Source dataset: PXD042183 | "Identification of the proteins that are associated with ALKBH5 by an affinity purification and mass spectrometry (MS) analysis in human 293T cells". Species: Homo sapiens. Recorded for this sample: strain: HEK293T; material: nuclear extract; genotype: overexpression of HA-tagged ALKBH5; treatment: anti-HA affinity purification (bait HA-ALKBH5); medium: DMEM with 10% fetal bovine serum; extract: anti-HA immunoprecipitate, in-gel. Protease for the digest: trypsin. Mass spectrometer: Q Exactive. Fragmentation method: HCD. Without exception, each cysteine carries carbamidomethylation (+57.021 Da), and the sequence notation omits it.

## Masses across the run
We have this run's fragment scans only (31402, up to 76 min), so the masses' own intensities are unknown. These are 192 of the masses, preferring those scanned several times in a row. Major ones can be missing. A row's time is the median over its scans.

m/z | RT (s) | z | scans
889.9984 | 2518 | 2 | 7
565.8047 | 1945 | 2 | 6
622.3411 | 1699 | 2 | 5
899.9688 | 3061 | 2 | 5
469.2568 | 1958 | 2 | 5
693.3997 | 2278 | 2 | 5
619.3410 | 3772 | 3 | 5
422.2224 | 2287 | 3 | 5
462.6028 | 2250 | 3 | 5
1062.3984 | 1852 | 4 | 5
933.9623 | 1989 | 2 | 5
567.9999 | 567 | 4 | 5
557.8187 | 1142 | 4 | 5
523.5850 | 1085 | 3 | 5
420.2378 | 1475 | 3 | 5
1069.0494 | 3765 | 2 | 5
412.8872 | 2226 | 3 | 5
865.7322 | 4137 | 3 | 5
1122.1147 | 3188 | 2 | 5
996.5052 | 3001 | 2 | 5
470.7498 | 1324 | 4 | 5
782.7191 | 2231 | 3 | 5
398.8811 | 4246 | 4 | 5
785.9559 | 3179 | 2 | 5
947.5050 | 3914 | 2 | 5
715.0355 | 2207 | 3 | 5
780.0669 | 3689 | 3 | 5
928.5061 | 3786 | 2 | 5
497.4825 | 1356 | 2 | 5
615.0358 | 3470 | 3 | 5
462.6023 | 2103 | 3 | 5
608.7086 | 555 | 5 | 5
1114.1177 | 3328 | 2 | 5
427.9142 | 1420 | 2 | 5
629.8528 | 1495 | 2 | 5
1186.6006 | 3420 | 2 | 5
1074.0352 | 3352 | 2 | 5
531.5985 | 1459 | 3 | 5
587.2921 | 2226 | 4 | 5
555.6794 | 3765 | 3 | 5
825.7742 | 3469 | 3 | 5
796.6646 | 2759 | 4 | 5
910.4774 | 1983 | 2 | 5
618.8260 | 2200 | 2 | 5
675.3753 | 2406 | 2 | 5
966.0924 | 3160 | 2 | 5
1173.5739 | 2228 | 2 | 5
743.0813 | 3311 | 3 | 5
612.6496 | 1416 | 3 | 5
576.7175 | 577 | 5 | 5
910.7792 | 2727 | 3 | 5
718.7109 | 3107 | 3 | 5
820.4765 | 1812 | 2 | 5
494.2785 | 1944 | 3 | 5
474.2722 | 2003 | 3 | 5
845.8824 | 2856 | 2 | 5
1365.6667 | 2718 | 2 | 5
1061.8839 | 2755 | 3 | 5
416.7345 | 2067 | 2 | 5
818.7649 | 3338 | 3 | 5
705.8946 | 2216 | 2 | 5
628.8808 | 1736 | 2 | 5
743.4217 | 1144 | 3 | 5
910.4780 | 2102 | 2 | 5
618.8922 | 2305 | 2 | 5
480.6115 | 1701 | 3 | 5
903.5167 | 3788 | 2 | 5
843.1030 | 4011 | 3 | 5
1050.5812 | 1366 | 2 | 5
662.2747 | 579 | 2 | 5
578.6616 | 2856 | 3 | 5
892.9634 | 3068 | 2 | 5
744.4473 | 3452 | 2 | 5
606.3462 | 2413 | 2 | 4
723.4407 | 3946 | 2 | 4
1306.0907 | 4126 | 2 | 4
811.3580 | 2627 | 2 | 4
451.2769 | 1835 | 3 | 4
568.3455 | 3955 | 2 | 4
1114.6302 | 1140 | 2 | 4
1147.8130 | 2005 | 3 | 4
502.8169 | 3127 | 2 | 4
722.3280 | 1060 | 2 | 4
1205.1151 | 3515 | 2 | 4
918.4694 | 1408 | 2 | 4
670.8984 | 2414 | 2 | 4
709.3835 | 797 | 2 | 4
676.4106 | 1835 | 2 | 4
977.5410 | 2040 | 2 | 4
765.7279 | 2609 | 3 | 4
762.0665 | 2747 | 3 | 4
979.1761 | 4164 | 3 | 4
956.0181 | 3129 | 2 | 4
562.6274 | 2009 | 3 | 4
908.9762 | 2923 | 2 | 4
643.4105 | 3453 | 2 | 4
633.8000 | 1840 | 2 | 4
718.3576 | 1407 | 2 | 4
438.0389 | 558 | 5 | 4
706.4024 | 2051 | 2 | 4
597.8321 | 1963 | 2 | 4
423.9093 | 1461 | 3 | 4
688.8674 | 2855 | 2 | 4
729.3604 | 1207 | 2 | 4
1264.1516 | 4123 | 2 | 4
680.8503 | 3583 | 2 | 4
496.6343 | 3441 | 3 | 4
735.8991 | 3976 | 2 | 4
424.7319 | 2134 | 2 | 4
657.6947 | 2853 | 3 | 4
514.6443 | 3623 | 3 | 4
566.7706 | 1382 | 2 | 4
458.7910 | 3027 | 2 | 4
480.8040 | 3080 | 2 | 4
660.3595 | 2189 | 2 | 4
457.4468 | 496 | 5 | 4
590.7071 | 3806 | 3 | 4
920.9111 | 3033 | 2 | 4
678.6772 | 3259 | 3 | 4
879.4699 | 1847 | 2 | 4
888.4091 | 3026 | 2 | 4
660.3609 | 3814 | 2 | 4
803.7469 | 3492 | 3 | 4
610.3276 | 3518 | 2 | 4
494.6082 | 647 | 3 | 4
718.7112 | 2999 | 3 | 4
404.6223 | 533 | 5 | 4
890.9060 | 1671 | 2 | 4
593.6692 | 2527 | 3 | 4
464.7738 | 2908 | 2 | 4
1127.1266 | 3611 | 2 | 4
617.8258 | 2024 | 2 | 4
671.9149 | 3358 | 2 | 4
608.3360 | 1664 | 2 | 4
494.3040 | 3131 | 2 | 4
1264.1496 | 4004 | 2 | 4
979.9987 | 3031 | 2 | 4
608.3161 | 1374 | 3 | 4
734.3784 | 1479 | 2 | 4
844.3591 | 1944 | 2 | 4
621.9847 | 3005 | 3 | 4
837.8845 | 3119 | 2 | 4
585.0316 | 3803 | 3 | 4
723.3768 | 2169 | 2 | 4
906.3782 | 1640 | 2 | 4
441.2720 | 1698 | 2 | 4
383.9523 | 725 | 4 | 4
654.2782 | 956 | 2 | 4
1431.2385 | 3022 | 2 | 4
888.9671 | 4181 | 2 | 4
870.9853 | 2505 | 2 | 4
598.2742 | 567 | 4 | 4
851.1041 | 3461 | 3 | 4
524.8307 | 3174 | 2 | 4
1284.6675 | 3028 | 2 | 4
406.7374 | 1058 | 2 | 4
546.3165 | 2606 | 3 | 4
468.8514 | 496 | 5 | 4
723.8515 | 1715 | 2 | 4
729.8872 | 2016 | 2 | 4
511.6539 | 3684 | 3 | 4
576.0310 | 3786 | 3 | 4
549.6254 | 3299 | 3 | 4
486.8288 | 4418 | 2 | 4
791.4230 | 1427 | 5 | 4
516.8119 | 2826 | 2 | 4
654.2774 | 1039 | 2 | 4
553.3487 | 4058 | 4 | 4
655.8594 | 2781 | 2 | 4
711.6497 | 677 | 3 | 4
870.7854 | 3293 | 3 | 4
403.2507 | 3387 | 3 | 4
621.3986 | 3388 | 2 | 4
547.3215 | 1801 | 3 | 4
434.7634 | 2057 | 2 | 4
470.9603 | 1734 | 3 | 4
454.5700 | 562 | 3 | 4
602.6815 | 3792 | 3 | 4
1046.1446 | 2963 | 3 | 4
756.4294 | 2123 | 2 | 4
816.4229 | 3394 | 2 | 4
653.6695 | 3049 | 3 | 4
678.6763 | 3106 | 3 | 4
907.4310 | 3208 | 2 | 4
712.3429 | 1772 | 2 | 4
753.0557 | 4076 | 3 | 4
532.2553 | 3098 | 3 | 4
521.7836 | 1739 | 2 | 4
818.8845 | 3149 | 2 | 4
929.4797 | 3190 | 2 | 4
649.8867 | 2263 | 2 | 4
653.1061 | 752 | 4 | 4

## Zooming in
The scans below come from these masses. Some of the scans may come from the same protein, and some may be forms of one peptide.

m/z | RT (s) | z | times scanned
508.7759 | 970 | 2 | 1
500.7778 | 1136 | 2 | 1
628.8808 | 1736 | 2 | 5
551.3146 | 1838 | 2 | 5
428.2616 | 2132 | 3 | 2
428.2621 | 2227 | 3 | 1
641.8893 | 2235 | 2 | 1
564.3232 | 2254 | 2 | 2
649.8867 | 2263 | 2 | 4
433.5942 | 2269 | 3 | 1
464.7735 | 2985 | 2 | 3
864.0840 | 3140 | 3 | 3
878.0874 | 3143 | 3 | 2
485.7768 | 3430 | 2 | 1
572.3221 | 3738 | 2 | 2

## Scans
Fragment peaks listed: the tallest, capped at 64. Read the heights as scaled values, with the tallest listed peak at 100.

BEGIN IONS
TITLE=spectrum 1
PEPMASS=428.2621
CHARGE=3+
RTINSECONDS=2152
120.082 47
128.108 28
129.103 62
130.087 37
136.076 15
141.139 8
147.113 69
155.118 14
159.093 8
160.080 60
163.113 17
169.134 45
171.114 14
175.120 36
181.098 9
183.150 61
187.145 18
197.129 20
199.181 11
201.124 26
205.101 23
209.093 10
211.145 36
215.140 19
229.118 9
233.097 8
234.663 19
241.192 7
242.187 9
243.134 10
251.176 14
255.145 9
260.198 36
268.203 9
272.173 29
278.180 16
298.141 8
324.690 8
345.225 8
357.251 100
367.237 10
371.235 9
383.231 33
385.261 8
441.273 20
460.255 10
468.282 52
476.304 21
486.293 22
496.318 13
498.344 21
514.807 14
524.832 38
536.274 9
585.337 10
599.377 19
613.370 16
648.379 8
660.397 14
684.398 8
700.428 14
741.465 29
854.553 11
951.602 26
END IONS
Interpretation: [Delta:H(2)C(2)]-IKDLSTIEPLK
ID confidence: 0.45
Other possibilities: [Delta:H(2)C(2)]-LKDISTLEPLK (0.45); other (0.10)
From: Acidic leucine-rich nuclear phosphoprotein 32 family member A (ANP32A, P39687) (or a close relative)
Annotated peaks (best match):
y1-H2O: 129.103
y1-NH3: 130.087
y1: 147.113
y2-H2O: 242.187
b2-NH3: 251.176
y2: 260.198
b2: 268.203
y3: 357.251
b3: 383.231
y4-H2O: 468.282
y4: 486.293
b4: 496.318
y5: 599.377
b6: 684.398
y6: 700.428

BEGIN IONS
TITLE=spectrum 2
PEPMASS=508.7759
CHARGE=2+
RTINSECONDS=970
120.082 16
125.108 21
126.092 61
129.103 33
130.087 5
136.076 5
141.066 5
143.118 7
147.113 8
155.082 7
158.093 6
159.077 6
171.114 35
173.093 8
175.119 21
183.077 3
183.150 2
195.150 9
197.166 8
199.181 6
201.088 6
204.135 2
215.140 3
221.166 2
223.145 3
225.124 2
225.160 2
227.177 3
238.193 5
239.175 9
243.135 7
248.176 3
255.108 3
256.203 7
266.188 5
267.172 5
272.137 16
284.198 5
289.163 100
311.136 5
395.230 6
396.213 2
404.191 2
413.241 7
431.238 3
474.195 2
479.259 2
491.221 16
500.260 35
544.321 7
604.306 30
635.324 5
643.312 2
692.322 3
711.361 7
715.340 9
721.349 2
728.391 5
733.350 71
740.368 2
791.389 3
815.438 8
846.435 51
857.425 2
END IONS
Interpretation: [Acetyl]-KLELSDNR
ID confidence: 0.90
From: Acidic leucine-rich nuclear phosphoprotein 32 family member A (ANP32A, P39687)
Annotated peaks:
a1: 143.118
y1-NH3: 158.093
b1: 171.114
y1: 175.119
internal LE-CO: 215.140
internal LE-H2O: 225.124
internal LE: 243.135
a2: 256.203
b2-H2O: 266.188
b2-NH3: 267.172
y2-NH3: 272.137
b2: 284.198
y2: 289.163
b3-H2O: 395.230
b3-NH3: 396.213
y3: 404.191
b3: 413.241
y4-NH3: 474.195
y4: 491.221
parent-NH3^2: 500.260
y5: 604.306
b6-NH3: 711.361
y6-H2O: 715.340
b6: 728.391
y6: 733.350
y7: 846.435

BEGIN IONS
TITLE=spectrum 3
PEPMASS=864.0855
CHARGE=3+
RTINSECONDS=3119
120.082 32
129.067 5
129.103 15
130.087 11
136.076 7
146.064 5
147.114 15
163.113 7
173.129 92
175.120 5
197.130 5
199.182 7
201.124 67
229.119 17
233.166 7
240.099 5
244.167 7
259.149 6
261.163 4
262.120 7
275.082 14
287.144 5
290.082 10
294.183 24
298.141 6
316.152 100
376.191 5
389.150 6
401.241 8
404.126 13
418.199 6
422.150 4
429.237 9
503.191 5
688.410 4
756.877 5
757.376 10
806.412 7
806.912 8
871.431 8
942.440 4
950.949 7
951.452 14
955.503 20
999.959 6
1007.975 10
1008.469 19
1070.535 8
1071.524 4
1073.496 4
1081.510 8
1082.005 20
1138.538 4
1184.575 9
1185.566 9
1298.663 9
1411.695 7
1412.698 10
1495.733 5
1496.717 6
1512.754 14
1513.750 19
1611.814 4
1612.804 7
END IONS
Interpretation: SLDLFNCEVTNLNDYRENVFK
ID confidence: 0.99
From: Acidic leucine-rich nuclear phosphoprotein 32 family member A (ANP32A, P39687)
Annotated peaks:
imm. F: 120.082
y1-H2O: 129.103
y1-NH3: 130.087
imm. Y: 136.076
y1: 147.114
a2: 173.129
y3^2: 197.130
b2: 201.124
internal LD: 229.119
internal LF-CO: 233.166
internal LF: 261.163
internal FN: 262.120
internal NC: 275.082
internal CE: 290.082
y2: 294.183
b3-H2O: 298.141
b3: 316.152
internal DLF: 376.191
internal CEV: 389.150
a4: 401.241
internal NCE: 404.126
internal FNC: 422.150
b4: 429.237
internal NCEV: 503.191
y12^2: 756.877
y13^2: 806.412
y13^2 M+1: 806.912
y15-NH3^2: 942.440
y15^2: 950.949
y15^2 M+1: 951.452
y7: 955.503
y16^2: 1007.975
y16^2 M+1: 1008.469
y8: 1070.535
y17^2: 1081.510
y17^2 M+1: 1082.005
y9: 1184.575
y11: 1411.695
y11 M+1: 1412.698
y12-NH3: 1495.733
y12: 1512.754
y12 M+1: 1513.750
y13: 1611.814
y13 M+1: 1612.804

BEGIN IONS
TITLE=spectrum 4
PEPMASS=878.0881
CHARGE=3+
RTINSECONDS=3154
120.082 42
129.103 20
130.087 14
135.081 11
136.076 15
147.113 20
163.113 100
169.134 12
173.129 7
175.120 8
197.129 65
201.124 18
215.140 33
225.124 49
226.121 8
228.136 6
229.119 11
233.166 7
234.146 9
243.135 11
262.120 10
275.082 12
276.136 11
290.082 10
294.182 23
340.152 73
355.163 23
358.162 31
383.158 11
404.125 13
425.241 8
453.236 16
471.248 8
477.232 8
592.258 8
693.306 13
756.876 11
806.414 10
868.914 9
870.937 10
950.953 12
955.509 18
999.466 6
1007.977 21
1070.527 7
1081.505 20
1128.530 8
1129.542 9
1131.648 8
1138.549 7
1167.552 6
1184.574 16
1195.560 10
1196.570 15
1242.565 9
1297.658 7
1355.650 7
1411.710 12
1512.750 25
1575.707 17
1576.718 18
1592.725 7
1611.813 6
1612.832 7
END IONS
Compared with scan 3, this peptide measures about 42.01 Da heavier. The peaks in common include scan 3's y11, y12, y12^2, y13, y13^2, y15^2, y16^2 and y17^2. Shifted by that mass: that scan's b2 to 243.135, b3 to 358.162, b4 to 471.248.
Interpretation: [Acetyl]-SLDLFNCEVTNLNDYRENVFK
ID confidence: 0.80
Other possibilities: other (0.20)
From: Acidic leucine-rich nuclear phosphoprotein 32 family member A (ANP32A, P39687), if the peptide is right
Annotated peaks:
imm. F: 120.082
y1-H2O: 129.103
y1-NH3: 130.087
imm. Y: 136.076
y1: 147.113
internal VT-CO: 173.129
y3^2: 197.129
internal VT: 201.124
a2: 215.140
b2-H2O: 225.124
internal NL: 228.136
internal LD: 229.119
b2: 243.135
internal FN: 262.120
internal NC: 275.082
internal CE: 290.082
y2: 294.182
b3-H2O: 340.152
b3: 358.162
internal NCE: 404.125
b4-H2O: 453.236
b4: 471.248
y12^2: 756.876
y13^2: 806.414
y14^2: 870.937
y15^2: 950.953
y7: 955.509
y16-NH3^2: 999.466
y16^2: 1007.977
y8: 1070.527
y17^2: 1081.505
y18-NH3^2: 1129.542
y9-NH3: 1167.552
y9: 1184.574
y19^2: 1195.560
y10: 1297.658
y11: 1411.710
y12: 1512.750
y13: 1611.813

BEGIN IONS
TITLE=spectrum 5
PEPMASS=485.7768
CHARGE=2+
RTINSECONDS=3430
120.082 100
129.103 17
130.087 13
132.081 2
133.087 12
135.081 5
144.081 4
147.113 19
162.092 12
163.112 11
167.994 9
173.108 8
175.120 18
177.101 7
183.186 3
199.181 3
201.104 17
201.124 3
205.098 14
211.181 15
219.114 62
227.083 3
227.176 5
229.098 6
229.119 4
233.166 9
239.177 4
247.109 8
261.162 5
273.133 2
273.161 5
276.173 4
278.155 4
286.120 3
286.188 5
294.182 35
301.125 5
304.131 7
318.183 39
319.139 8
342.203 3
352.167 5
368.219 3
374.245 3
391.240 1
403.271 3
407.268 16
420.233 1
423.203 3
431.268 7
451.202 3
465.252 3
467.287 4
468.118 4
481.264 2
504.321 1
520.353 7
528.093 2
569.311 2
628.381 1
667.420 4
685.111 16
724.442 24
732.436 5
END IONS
Interpretation: [Acetyl]-GFGFILFK
ID confidence: 0.85
Other possibilities: other (0.15)
From: Heterogeneous nuclear ribonucleoprotein A/B (HNRNPAB, Q99729)
Annotated peaks:
imm. F: 120.082
y1-H2O: 129.103
y1-NH3: 130.087
y1: 147.113
internal FG-CO: 177.101
internal IL-CO: 199.181
internal FG: 205.098
a2: 219.114
internal IL: 227.176
b2-H2O: 229.098
internal FI-CO: 233.166
b2: 247.109
internal FI: 261.162
y2-H2O: 276.173
b3-H2O: 286.120
y2: 294.182
b3: 304.131
internal GFI: 318.183
internal FGF: 352.167
internal FIL: 374.245
y3: 407.268
a4: 423.203
internal GFIL: 431.268
b4: 451.202
internal FGFI: 465.252
y4: 520.353
y5: 667.420
y6: 724.442

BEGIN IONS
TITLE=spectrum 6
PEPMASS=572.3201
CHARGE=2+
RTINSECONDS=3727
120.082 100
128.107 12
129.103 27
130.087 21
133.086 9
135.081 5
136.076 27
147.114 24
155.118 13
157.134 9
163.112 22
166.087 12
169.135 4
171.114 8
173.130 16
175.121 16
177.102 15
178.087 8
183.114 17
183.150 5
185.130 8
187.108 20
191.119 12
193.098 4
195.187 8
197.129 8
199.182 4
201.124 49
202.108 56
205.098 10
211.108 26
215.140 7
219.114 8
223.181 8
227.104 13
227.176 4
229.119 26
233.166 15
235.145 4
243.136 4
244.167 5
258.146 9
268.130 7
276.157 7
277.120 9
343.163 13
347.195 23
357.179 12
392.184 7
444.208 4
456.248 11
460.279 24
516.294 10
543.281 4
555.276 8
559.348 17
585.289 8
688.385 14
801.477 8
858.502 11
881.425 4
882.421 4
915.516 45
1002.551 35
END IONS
Interpretation: [Acetyl]-VSGGLEVLAEK
ID confidence: 0.85
Other possibilities: other (0.15)
From: Acidic leucine-rich nuclear phosphoprotein 32 family member A (ANP32A, P39687) (or a close relative)
Annotated peaks:
y1-H2O: 129.103
y1-NH3: 130.087
y1: 147.114
a2: 201.124
b2-H2O: 211.108
b2: 229.119
a3: 258.146
b3-H2O: 268.130
y2: 276.157
b4: 343.163
y3: 347.195
internal GGLE: 357.179
b5: 456.248
y4: 460.279
y5: 559.348
b6: 585.289
y6: 688.385
y7: 801.477
y8: 858.502
y9: 915.516
y10: 1002.551

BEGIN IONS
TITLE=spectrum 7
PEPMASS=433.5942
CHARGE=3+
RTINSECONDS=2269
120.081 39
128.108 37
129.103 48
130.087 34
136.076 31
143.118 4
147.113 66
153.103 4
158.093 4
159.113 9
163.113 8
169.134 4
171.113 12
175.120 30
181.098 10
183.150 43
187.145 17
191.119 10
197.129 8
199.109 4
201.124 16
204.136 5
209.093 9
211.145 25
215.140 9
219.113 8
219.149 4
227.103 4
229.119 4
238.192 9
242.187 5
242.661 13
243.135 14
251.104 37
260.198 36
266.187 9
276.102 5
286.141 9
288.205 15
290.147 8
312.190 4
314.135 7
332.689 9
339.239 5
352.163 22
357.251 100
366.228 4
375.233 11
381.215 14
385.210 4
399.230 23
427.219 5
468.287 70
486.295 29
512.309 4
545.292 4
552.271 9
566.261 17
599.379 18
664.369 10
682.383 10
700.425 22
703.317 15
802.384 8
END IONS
Interpretation: [Acetyl]-IKDLSTIEPLK
ID confidence: 0.45
Other possibilities: [Acetyl]-LKDISTLEPLK (0.45)
From: Acidic leucine-rich nuclear phosphoprotein 32 family member A (ANP32A, P39687) (or a close relative)
Annotated peaks (best match):
a1: 128.108
y1-H2O: 129.103
y1-NH3: 130.087
y1: 147.113
internal PL-CO: 183.150
internal TI-CO: 187.145
internal TI-H2O: 197.129
internal EP-CO: 199.109
internal LS: 201.124
internal EP-H2O: 209.093
internal PL: 211.145
internal TI: 215.140
internal EP: 227.103
internal DL: 229.119
y2-H2O: 242.187
internal IE: 243.135
y2: 260.198
b2-H2O: 266.187
y3-H2O: 339.239
y3: 357.251
b3-H2O: 381.215
b3: 399.230
y4-H2O: 468.287
y4: 486.295
b4: 512.309
y5: 599.379
b6-H2O: 682.383
y6: 700.425

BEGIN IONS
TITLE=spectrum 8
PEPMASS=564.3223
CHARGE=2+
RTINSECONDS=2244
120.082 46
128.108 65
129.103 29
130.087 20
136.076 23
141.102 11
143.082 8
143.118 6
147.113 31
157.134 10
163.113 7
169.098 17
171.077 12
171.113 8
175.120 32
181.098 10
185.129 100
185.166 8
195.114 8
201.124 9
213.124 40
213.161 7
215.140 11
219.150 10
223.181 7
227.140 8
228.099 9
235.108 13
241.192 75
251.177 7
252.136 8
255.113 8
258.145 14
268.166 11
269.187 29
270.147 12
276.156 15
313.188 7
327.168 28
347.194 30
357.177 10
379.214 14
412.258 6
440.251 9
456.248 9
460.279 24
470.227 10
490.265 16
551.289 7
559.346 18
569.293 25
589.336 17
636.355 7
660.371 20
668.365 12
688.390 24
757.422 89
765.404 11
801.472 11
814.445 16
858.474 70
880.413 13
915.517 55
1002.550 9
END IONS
Relative to scan 6, the neutral mass is about 16.00 Da lighter. Shared peaks include scan 6's y2, y3, y4, y5, y6, y7, y9 and y10. Moved by the same mass: scan 6's b2 to 213.124, b4 to 327.168, b5 to 440.251, b6 to 569.293.
Interpretation: [Delta:H(2)C(2)]-VSGGLEVLAEK
ID confidence: 0.90
From: Acidic leucine-rich nuclear phosphoprotein 32 family member A (ANP32A, P39687) (or a close relative)
Annotated peaks:
y1-H2O: 129.103
y1-NH3: 130.087
y1: 147.113
a2: 185.129
b2-H2O: 195.114
b2: 213.124
b3-H2O: 252.136
y2-H2O: 258.145
b3: 270.147
y2: 276.156
b4: 327.168
y3: 347.194
internal GGLE: 357.177
a5: 412.258
b5: 440.251
y4: 460.279
b6-H2O: 551.289
y5: 559.346
b6: 569.293
b7: 668.365
y6: 688.390
y7: 801.472
y9: 915.517
y10: 1002.550

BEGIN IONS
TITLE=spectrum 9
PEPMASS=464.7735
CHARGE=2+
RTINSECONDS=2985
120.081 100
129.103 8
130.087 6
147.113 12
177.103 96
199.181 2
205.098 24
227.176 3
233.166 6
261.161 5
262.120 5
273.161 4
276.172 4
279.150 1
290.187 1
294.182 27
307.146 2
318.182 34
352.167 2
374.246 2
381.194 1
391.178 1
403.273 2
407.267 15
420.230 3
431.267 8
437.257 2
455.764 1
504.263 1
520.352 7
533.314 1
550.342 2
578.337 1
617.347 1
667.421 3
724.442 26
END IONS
Relative to scan 5, the neutral mass is about 42.01 Da lighter. The peaks in common include that scan's y1, y2, y3, y4, y5 and y6. Shifted by that mass: that scan's b2 to 205.098, b3 to 262.120.
Interpretation: GFGFILFK
ID confidence: 0.99
From: Heterogeneous nuclear ribonucleoprotein A/B (HNRNPAB, Q99729)
Annotated peaks:
imm. F: 120.081
y1-H2O: 129.103
y1-NH3: 130.087
y1: 147.113
a2: 177.103
internal IL-CO: 199.181
b2: 205.098
internal IL: 227.176
internal FI-CO: 233.166
internal FI: 261.161
b3: 262.120
y2-H2O: 276.172
y2: 294.182
internal GFI: 318.182
internal FGF: 352.167
internal FIL: 374.246
b4-H2O: 391.178
y3: 407.267
internal GFIL: 431.267
parent-H2O^2: 455.764
b5-H2O: 504.263
y4: 520.352
b6-H2O: 617.347
y5: 667.421
y6: 724.442

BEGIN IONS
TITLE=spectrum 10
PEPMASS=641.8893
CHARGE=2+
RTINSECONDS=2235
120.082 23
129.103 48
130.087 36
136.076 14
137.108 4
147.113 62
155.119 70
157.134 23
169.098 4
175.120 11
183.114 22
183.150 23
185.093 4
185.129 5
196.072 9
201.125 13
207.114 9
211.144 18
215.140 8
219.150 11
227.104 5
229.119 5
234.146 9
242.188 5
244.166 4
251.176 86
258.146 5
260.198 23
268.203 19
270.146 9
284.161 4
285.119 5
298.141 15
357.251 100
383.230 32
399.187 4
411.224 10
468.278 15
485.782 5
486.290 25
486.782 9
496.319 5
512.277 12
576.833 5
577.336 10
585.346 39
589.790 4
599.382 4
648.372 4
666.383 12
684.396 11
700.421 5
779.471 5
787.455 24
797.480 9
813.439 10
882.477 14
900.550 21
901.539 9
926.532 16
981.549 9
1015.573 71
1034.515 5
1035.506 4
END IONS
Interpretation: [Delta:H(2)C(2)]-IKDLSTIEPLK
ID confidence: 0.45
Other possibilities: [Delta:H(2)C(2)]-LKDISTLEPLK (0.45)
From: Acidic leucine-rich nuclear phosphoprotein 32 family member A (ANP32A, P39687) (or a close relative)
Annotated peaks (best match):
y1-H2O: 129.103
y1-NH3: 130.087
y1: 147.113
internal LS-H2O: 183.114
internal PL-CO: 183.150
internal LS: 201.125
internal PL: 211.144
internal TI: 215.140
internal EP: 227.104
internal DL: 229.119
y2-H2O: 242.188
b2-NH3: 251.176
y2: 260.198
b2: 268.203
y3: 357.251
b3: 383.230
y4: 486.290
b4: 496.319
y5: 599.382
b6-H2O: 666.383
b6: 684.396
y6: 700.421
b7-H2O: 779.471
y7: 787.455
b7: 797.480
y8: 900.550
y9: 1015.573

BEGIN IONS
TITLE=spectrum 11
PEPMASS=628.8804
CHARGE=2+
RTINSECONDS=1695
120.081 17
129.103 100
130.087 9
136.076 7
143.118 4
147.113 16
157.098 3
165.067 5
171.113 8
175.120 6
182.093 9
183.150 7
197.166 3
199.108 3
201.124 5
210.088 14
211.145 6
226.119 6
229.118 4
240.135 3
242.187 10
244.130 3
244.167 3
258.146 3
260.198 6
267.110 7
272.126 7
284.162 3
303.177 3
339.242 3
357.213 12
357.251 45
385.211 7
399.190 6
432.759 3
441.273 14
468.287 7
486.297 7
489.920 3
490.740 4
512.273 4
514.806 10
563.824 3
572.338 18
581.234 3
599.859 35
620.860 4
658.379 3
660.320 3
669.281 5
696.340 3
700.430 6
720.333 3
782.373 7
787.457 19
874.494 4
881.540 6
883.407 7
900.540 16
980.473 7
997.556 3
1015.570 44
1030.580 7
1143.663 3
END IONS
Interpretation: IKDLSTIEPLK
ID confidence: 0.70
Other possibilities: LKDISTLEPLK (0.30)
From: Acidic leucine-rich nuclear phosphoprotein 32 family member A (ANP32A, P39687) (or a close relative)
Annotated peaks (best match):
y1-H2O: 129.103
y1-NH3: 130.087
y1: 147.113
b2: 242.187
y2: 260.198
y3-H2O: 339.242
b3: 357.213
y3: 357.251
y4-H2O: 468.287
y4: 486.297
y10-NH3^2: 563.824
y10^2: 572.338
b6: 658.379
y6: 700.430
y7: 787.457
y8: 900.540
b9: 997.556
y9: 1015.570
y10: 1143.663

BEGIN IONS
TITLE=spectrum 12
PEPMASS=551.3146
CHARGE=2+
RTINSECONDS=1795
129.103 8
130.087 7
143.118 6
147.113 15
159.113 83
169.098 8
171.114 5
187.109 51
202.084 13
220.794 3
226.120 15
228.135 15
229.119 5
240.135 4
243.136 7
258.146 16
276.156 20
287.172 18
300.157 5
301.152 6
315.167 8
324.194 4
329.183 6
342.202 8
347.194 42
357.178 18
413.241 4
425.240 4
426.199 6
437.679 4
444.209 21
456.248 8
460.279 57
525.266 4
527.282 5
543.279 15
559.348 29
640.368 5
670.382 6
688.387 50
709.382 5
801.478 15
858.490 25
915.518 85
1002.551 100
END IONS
Against scan 8, this peptide measures about 26.02 Da lighter. Recurring here: that scan's y2, y3, y4, y5, y6, y7, y9 and y10. Moved by the same mass: scan 8's b2 to 187.109, b4 to 301.152, b6 to 543.279.
Interpretation: VSGGLEVLAEK
ID confidence: 0.99
From: Acidic leucine-rich nuclear phosphoprotein 32 family member A (ANP32A, P39687) (or a close relative)
Annotated peaks:
y1-H2O: 129.103
y1-NH3: 130.087
internal GL-CO: 143.118
y1: 147.113
a2: 159.113
b2-H2O: 169.098
internal GL: 171.114
b2: 187.109
internal SGG: 202.084
b3-H2O: 226.120
internal GGL: 228.135
internal EV: 229.119
internal LE: 243.136
y2-H2O: 258.146
y2: 276.156
internal GLE: 300.157
b4: 301.152
internal SGGL: 315.167
internal LEV-H2O: 324.194
y3-H2O: 329.183
internal LEV: 342.202
y3: 347.194
internal GGLE: 357.178
internal EVLA: 413.241
y4: 460.279
b6-H2O: 525.266
b6: 543.279
y5: 559.348
y6-H2O: 670.382
y6: 688.387
y7: 801.478
y8: 858.490
y9: 915.518
y10: 1002.551

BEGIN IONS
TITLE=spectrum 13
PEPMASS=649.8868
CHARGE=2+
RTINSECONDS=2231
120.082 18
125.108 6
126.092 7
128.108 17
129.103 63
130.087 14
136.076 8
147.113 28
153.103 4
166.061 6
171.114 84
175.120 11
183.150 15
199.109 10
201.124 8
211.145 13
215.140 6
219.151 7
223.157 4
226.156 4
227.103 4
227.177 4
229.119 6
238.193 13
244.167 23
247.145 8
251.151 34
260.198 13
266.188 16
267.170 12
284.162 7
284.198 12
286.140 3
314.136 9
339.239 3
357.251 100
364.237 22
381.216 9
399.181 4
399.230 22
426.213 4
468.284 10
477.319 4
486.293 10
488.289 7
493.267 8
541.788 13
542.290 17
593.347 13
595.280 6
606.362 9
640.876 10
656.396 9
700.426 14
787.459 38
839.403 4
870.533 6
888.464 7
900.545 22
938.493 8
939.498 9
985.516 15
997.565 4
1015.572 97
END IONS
Interpretation: [Acetyl]-IKDLSTIEPLK
ID confidence: 0.45
Other possibilities: IK[Acetyl]DLSTIEPLK (0.20); LK[Acetyl]DISTLEPLK (0.20)
From: Acidic leucine-rich nuclear phosphoprotein 32 family member A (ANP32A, P39687) (or a close relative)
Annotated peaks (best match):
a1: 128.108
y1-H2O: 129.103
y1-NH3: 130.087
y1: 147.113
internal PL-CO: 183.150
internal EP-CO: 199.109
internal LS: 201.124
internal PL: 211.145
internal TI: 215.140
internal EP: 227.103
internal DL: 229.119
y2: 260.198
b2-H2O: 266.188
b2-NH3: 267.170
b2: 284.198
y3-H2O: 339.239
y3: 357.251
b3-H2O: 381.216
b3: 399.230
y4-H2O: 468.284
y4: 486.293
parent-H2O^2: 640.876
y6: 700.426
y7: 787.459
y8: 900.545
y9-H2O: 997.565
y9: 1015.572

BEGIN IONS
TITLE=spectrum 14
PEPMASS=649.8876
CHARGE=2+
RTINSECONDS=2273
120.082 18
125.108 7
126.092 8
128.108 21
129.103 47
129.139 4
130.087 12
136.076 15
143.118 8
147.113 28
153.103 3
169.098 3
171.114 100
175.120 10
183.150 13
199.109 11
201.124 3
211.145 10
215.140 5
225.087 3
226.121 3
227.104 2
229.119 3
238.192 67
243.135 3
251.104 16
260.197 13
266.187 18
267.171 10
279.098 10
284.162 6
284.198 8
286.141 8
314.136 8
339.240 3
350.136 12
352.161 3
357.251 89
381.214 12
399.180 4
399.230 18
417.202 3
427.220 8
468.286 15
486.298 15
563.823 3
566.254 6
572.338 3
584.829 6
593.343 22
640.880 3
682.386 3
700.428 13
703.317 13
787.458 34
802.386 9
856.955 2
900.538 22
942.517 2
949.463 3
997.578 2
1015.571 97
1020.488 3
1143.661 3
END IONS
Interpretation: [Acetyl]-IKDLSTIEPLK
ID confidence: 0.45
Other possibilities: [Acetyl]-LKDISTLEPLK (0.45)
From: Acidic leucine-rich nuclear phosphoprotein 32 family member A (ANP32A, P39687) (or a close relative)
Annotated peaks (best match):
a1: 128.108
y1-H2O: 129.103
y1-NH3: 130.087
y1: 147.113
internal PL-CO: 183.150
internal EP-CO: 199.109
internal LS: 201.124
internal PL: 211.145
internal TI: 215.140
internal EP: 227.104
internal DL: 229.119
internal IE: 243.135
y2: 260.197
b2-H2O: 266.187
b2-NH3: 267.171
b2: 284.198
y3-H2O: 339.240
y3: 357.251
b3-H2O: 381.214
internal DLST: 417.202
y4-H2O: 468.286
y4: 486.298
y10-NH3^2: 563.823
y10^2: 572.338
parent-H2O^2: 640.880
b6-H2O: 682.386
y6: 700.428
y7: 787.458
y8: 900.538
b8: 942.517
y9: 1015.571
y10: 1143.661

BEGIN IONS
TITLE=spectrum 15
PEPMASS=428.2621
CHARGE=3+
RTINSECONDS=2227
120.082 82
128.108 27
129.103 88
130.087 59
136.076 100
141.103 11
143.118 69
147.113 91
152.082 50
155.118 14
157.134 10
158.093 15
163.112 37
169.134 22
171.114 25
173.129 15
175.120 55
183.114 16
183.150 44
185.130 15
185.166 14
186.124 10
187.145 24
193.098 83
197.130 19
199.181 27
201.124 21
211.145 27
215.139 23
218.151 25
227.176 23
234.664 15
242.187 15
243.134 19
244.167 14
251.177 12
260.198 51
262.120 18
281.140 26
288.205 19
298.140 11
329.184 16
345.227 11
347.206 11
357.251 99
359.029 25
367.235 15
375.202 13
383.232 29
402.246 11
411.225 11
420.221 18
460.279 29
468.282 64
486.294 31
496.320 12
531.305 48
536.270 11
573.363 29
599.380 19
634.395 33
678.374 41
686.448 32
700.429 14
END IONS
Interpretation: [Delta:H(2)C(2)]-IKDLSTIEPLK
ID confidence: 0.45
Other possibilities: [Delta:H(2)C(2)]-LKDISTLEPLK (0.45)
From: Acidic leucine-rich nuclear phosphoprotein 32 family member A (ANP32A, P39687) (or a close relative)
Annotated peaks (best match):
y1-H2O: 129.103
y1-NH3: 130.087
y1: 147.113
b3-H2O^2: 183.114
y2-H2O: 242.187
b2-NH3: 251.177
y2: 260.198
y3: 357.251
b3: 383.232
y4-H2O: 468.282
y4: 486.294
b4: 496.320
y5: 599.380
y6: 700.429

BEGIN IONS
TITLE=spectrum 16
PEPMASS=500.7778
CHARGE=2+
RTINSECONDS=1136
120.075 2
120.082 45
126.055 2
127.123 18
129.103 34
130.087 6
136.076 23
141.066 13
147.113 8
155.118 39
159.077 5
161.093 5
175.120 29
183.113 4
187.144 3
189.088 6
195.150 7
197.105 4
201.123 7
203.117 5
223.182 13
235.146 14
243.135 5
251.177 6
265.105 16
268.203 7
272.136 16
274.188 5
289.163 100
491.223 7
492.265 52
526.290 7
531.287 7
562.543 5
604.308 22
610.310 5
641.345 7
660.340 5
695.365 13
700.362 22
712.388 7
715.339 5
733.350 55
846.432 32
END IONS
Relative to scan 2, this peptide measures about 16.00 Da lighter. The peaks in common include that scan's y1, y2, y4, y5, y6 and y7. Moved by the same mass: scan 2's b1 to 155.118, b2 to 268.203, b6 to 712.388.
Interpretation: [Delta:H(2)C(2)]-KLELSDNR
ID confidence: 0.90
From: Acidic leucine-rich nuclear phosphoprotein 32 family member A (ANP32A, P39687)
Annotated peaks:
a1: 127.123
b1: 155.118
y1: 175.120
internal LS-H2O: 183.113
internal LS: 201.123
internal LE: 243.135
b2-NH3: 251.177
b2: 268.203
y2-NH3: 272.136
y2: 289.163
y4: 491.223
parent-NH3^2: 492.265
y5: 604.308
b6-NH3: 695.365
b6: 712.388
y6-H2O: 715.339
y6: 733.350
y7: 846.432

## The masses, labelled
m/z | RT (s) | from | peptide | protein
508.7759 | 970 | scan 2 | [Acetyl]-KLELSDNR | ANP32A
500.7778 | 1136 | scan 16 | [Delta:H(2)C(2)]-KLELSDNR | ANP32A
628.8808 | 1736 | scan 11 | IKDLSTIEPLK (I or L uncertain) | ANP32A (or a close relative)
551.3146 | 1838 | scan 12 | VSGGLEVLAEK | ANP32A (or a close relative)
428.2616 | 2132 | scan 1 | [Delta:H(2)C(2)]-IKDLSTIEPLK (I or L uncertain) | ANP32A (or a close relative)
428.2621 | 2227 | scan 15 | [Delta:H(2)C(2)]-IKDLSTIEPLK (I or L uncertain) | ANP32A (or a close relative)
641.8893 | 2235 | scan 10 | [Delta:H(2)C(2)]-IKDLSTIEPLK (I or L uncertain) | ANP32A (or a close relative)
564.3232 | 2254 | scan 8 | [Delta:H(2)C(2)]-VSGGLEVLAEK | ANP32A (or a close relative)
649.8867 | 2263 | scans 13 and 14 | [Acetyl]-IKDLSTIEPLK (I or L uncertain) | ANP32A (or a close relative)
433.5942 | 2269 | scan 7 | [Acetyl]-IKDLSTIEPLK (I or L uncertain) | ANP32A (or a close relative)
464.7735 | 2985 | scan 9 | GFGFILFK | HNRNPAB
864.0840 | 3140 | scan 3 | SLDLFNCEVTNLNDYRENVFK | ANP32A
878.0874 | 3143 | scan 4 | [Acetyl]-SLDLFNCEVTNLNDYRENVFK (uncertain) | ANP32A, if the peptide is right
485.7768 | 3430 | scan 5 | [Acetyl]-GFGFILFK | HNRNPAB
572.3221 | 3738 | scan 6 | [Acetyl]-VSGGLEVLAEK | ANP32A (or a close relative)

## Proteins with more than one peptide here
- Scans 1, 2, 3, 6, 7, 8, 10, 11, 12, 13, 14, 15 and 16: 4 peptides of Acidic leucine-rich nuclear phosphoprotein 32 family member A (ANP32A, P39687). These scans cover residues 68-86, 100-110 and 117-137 of its 249 residues. 2 of the peptides could also come from a close relative. Scan 4 may belong here too.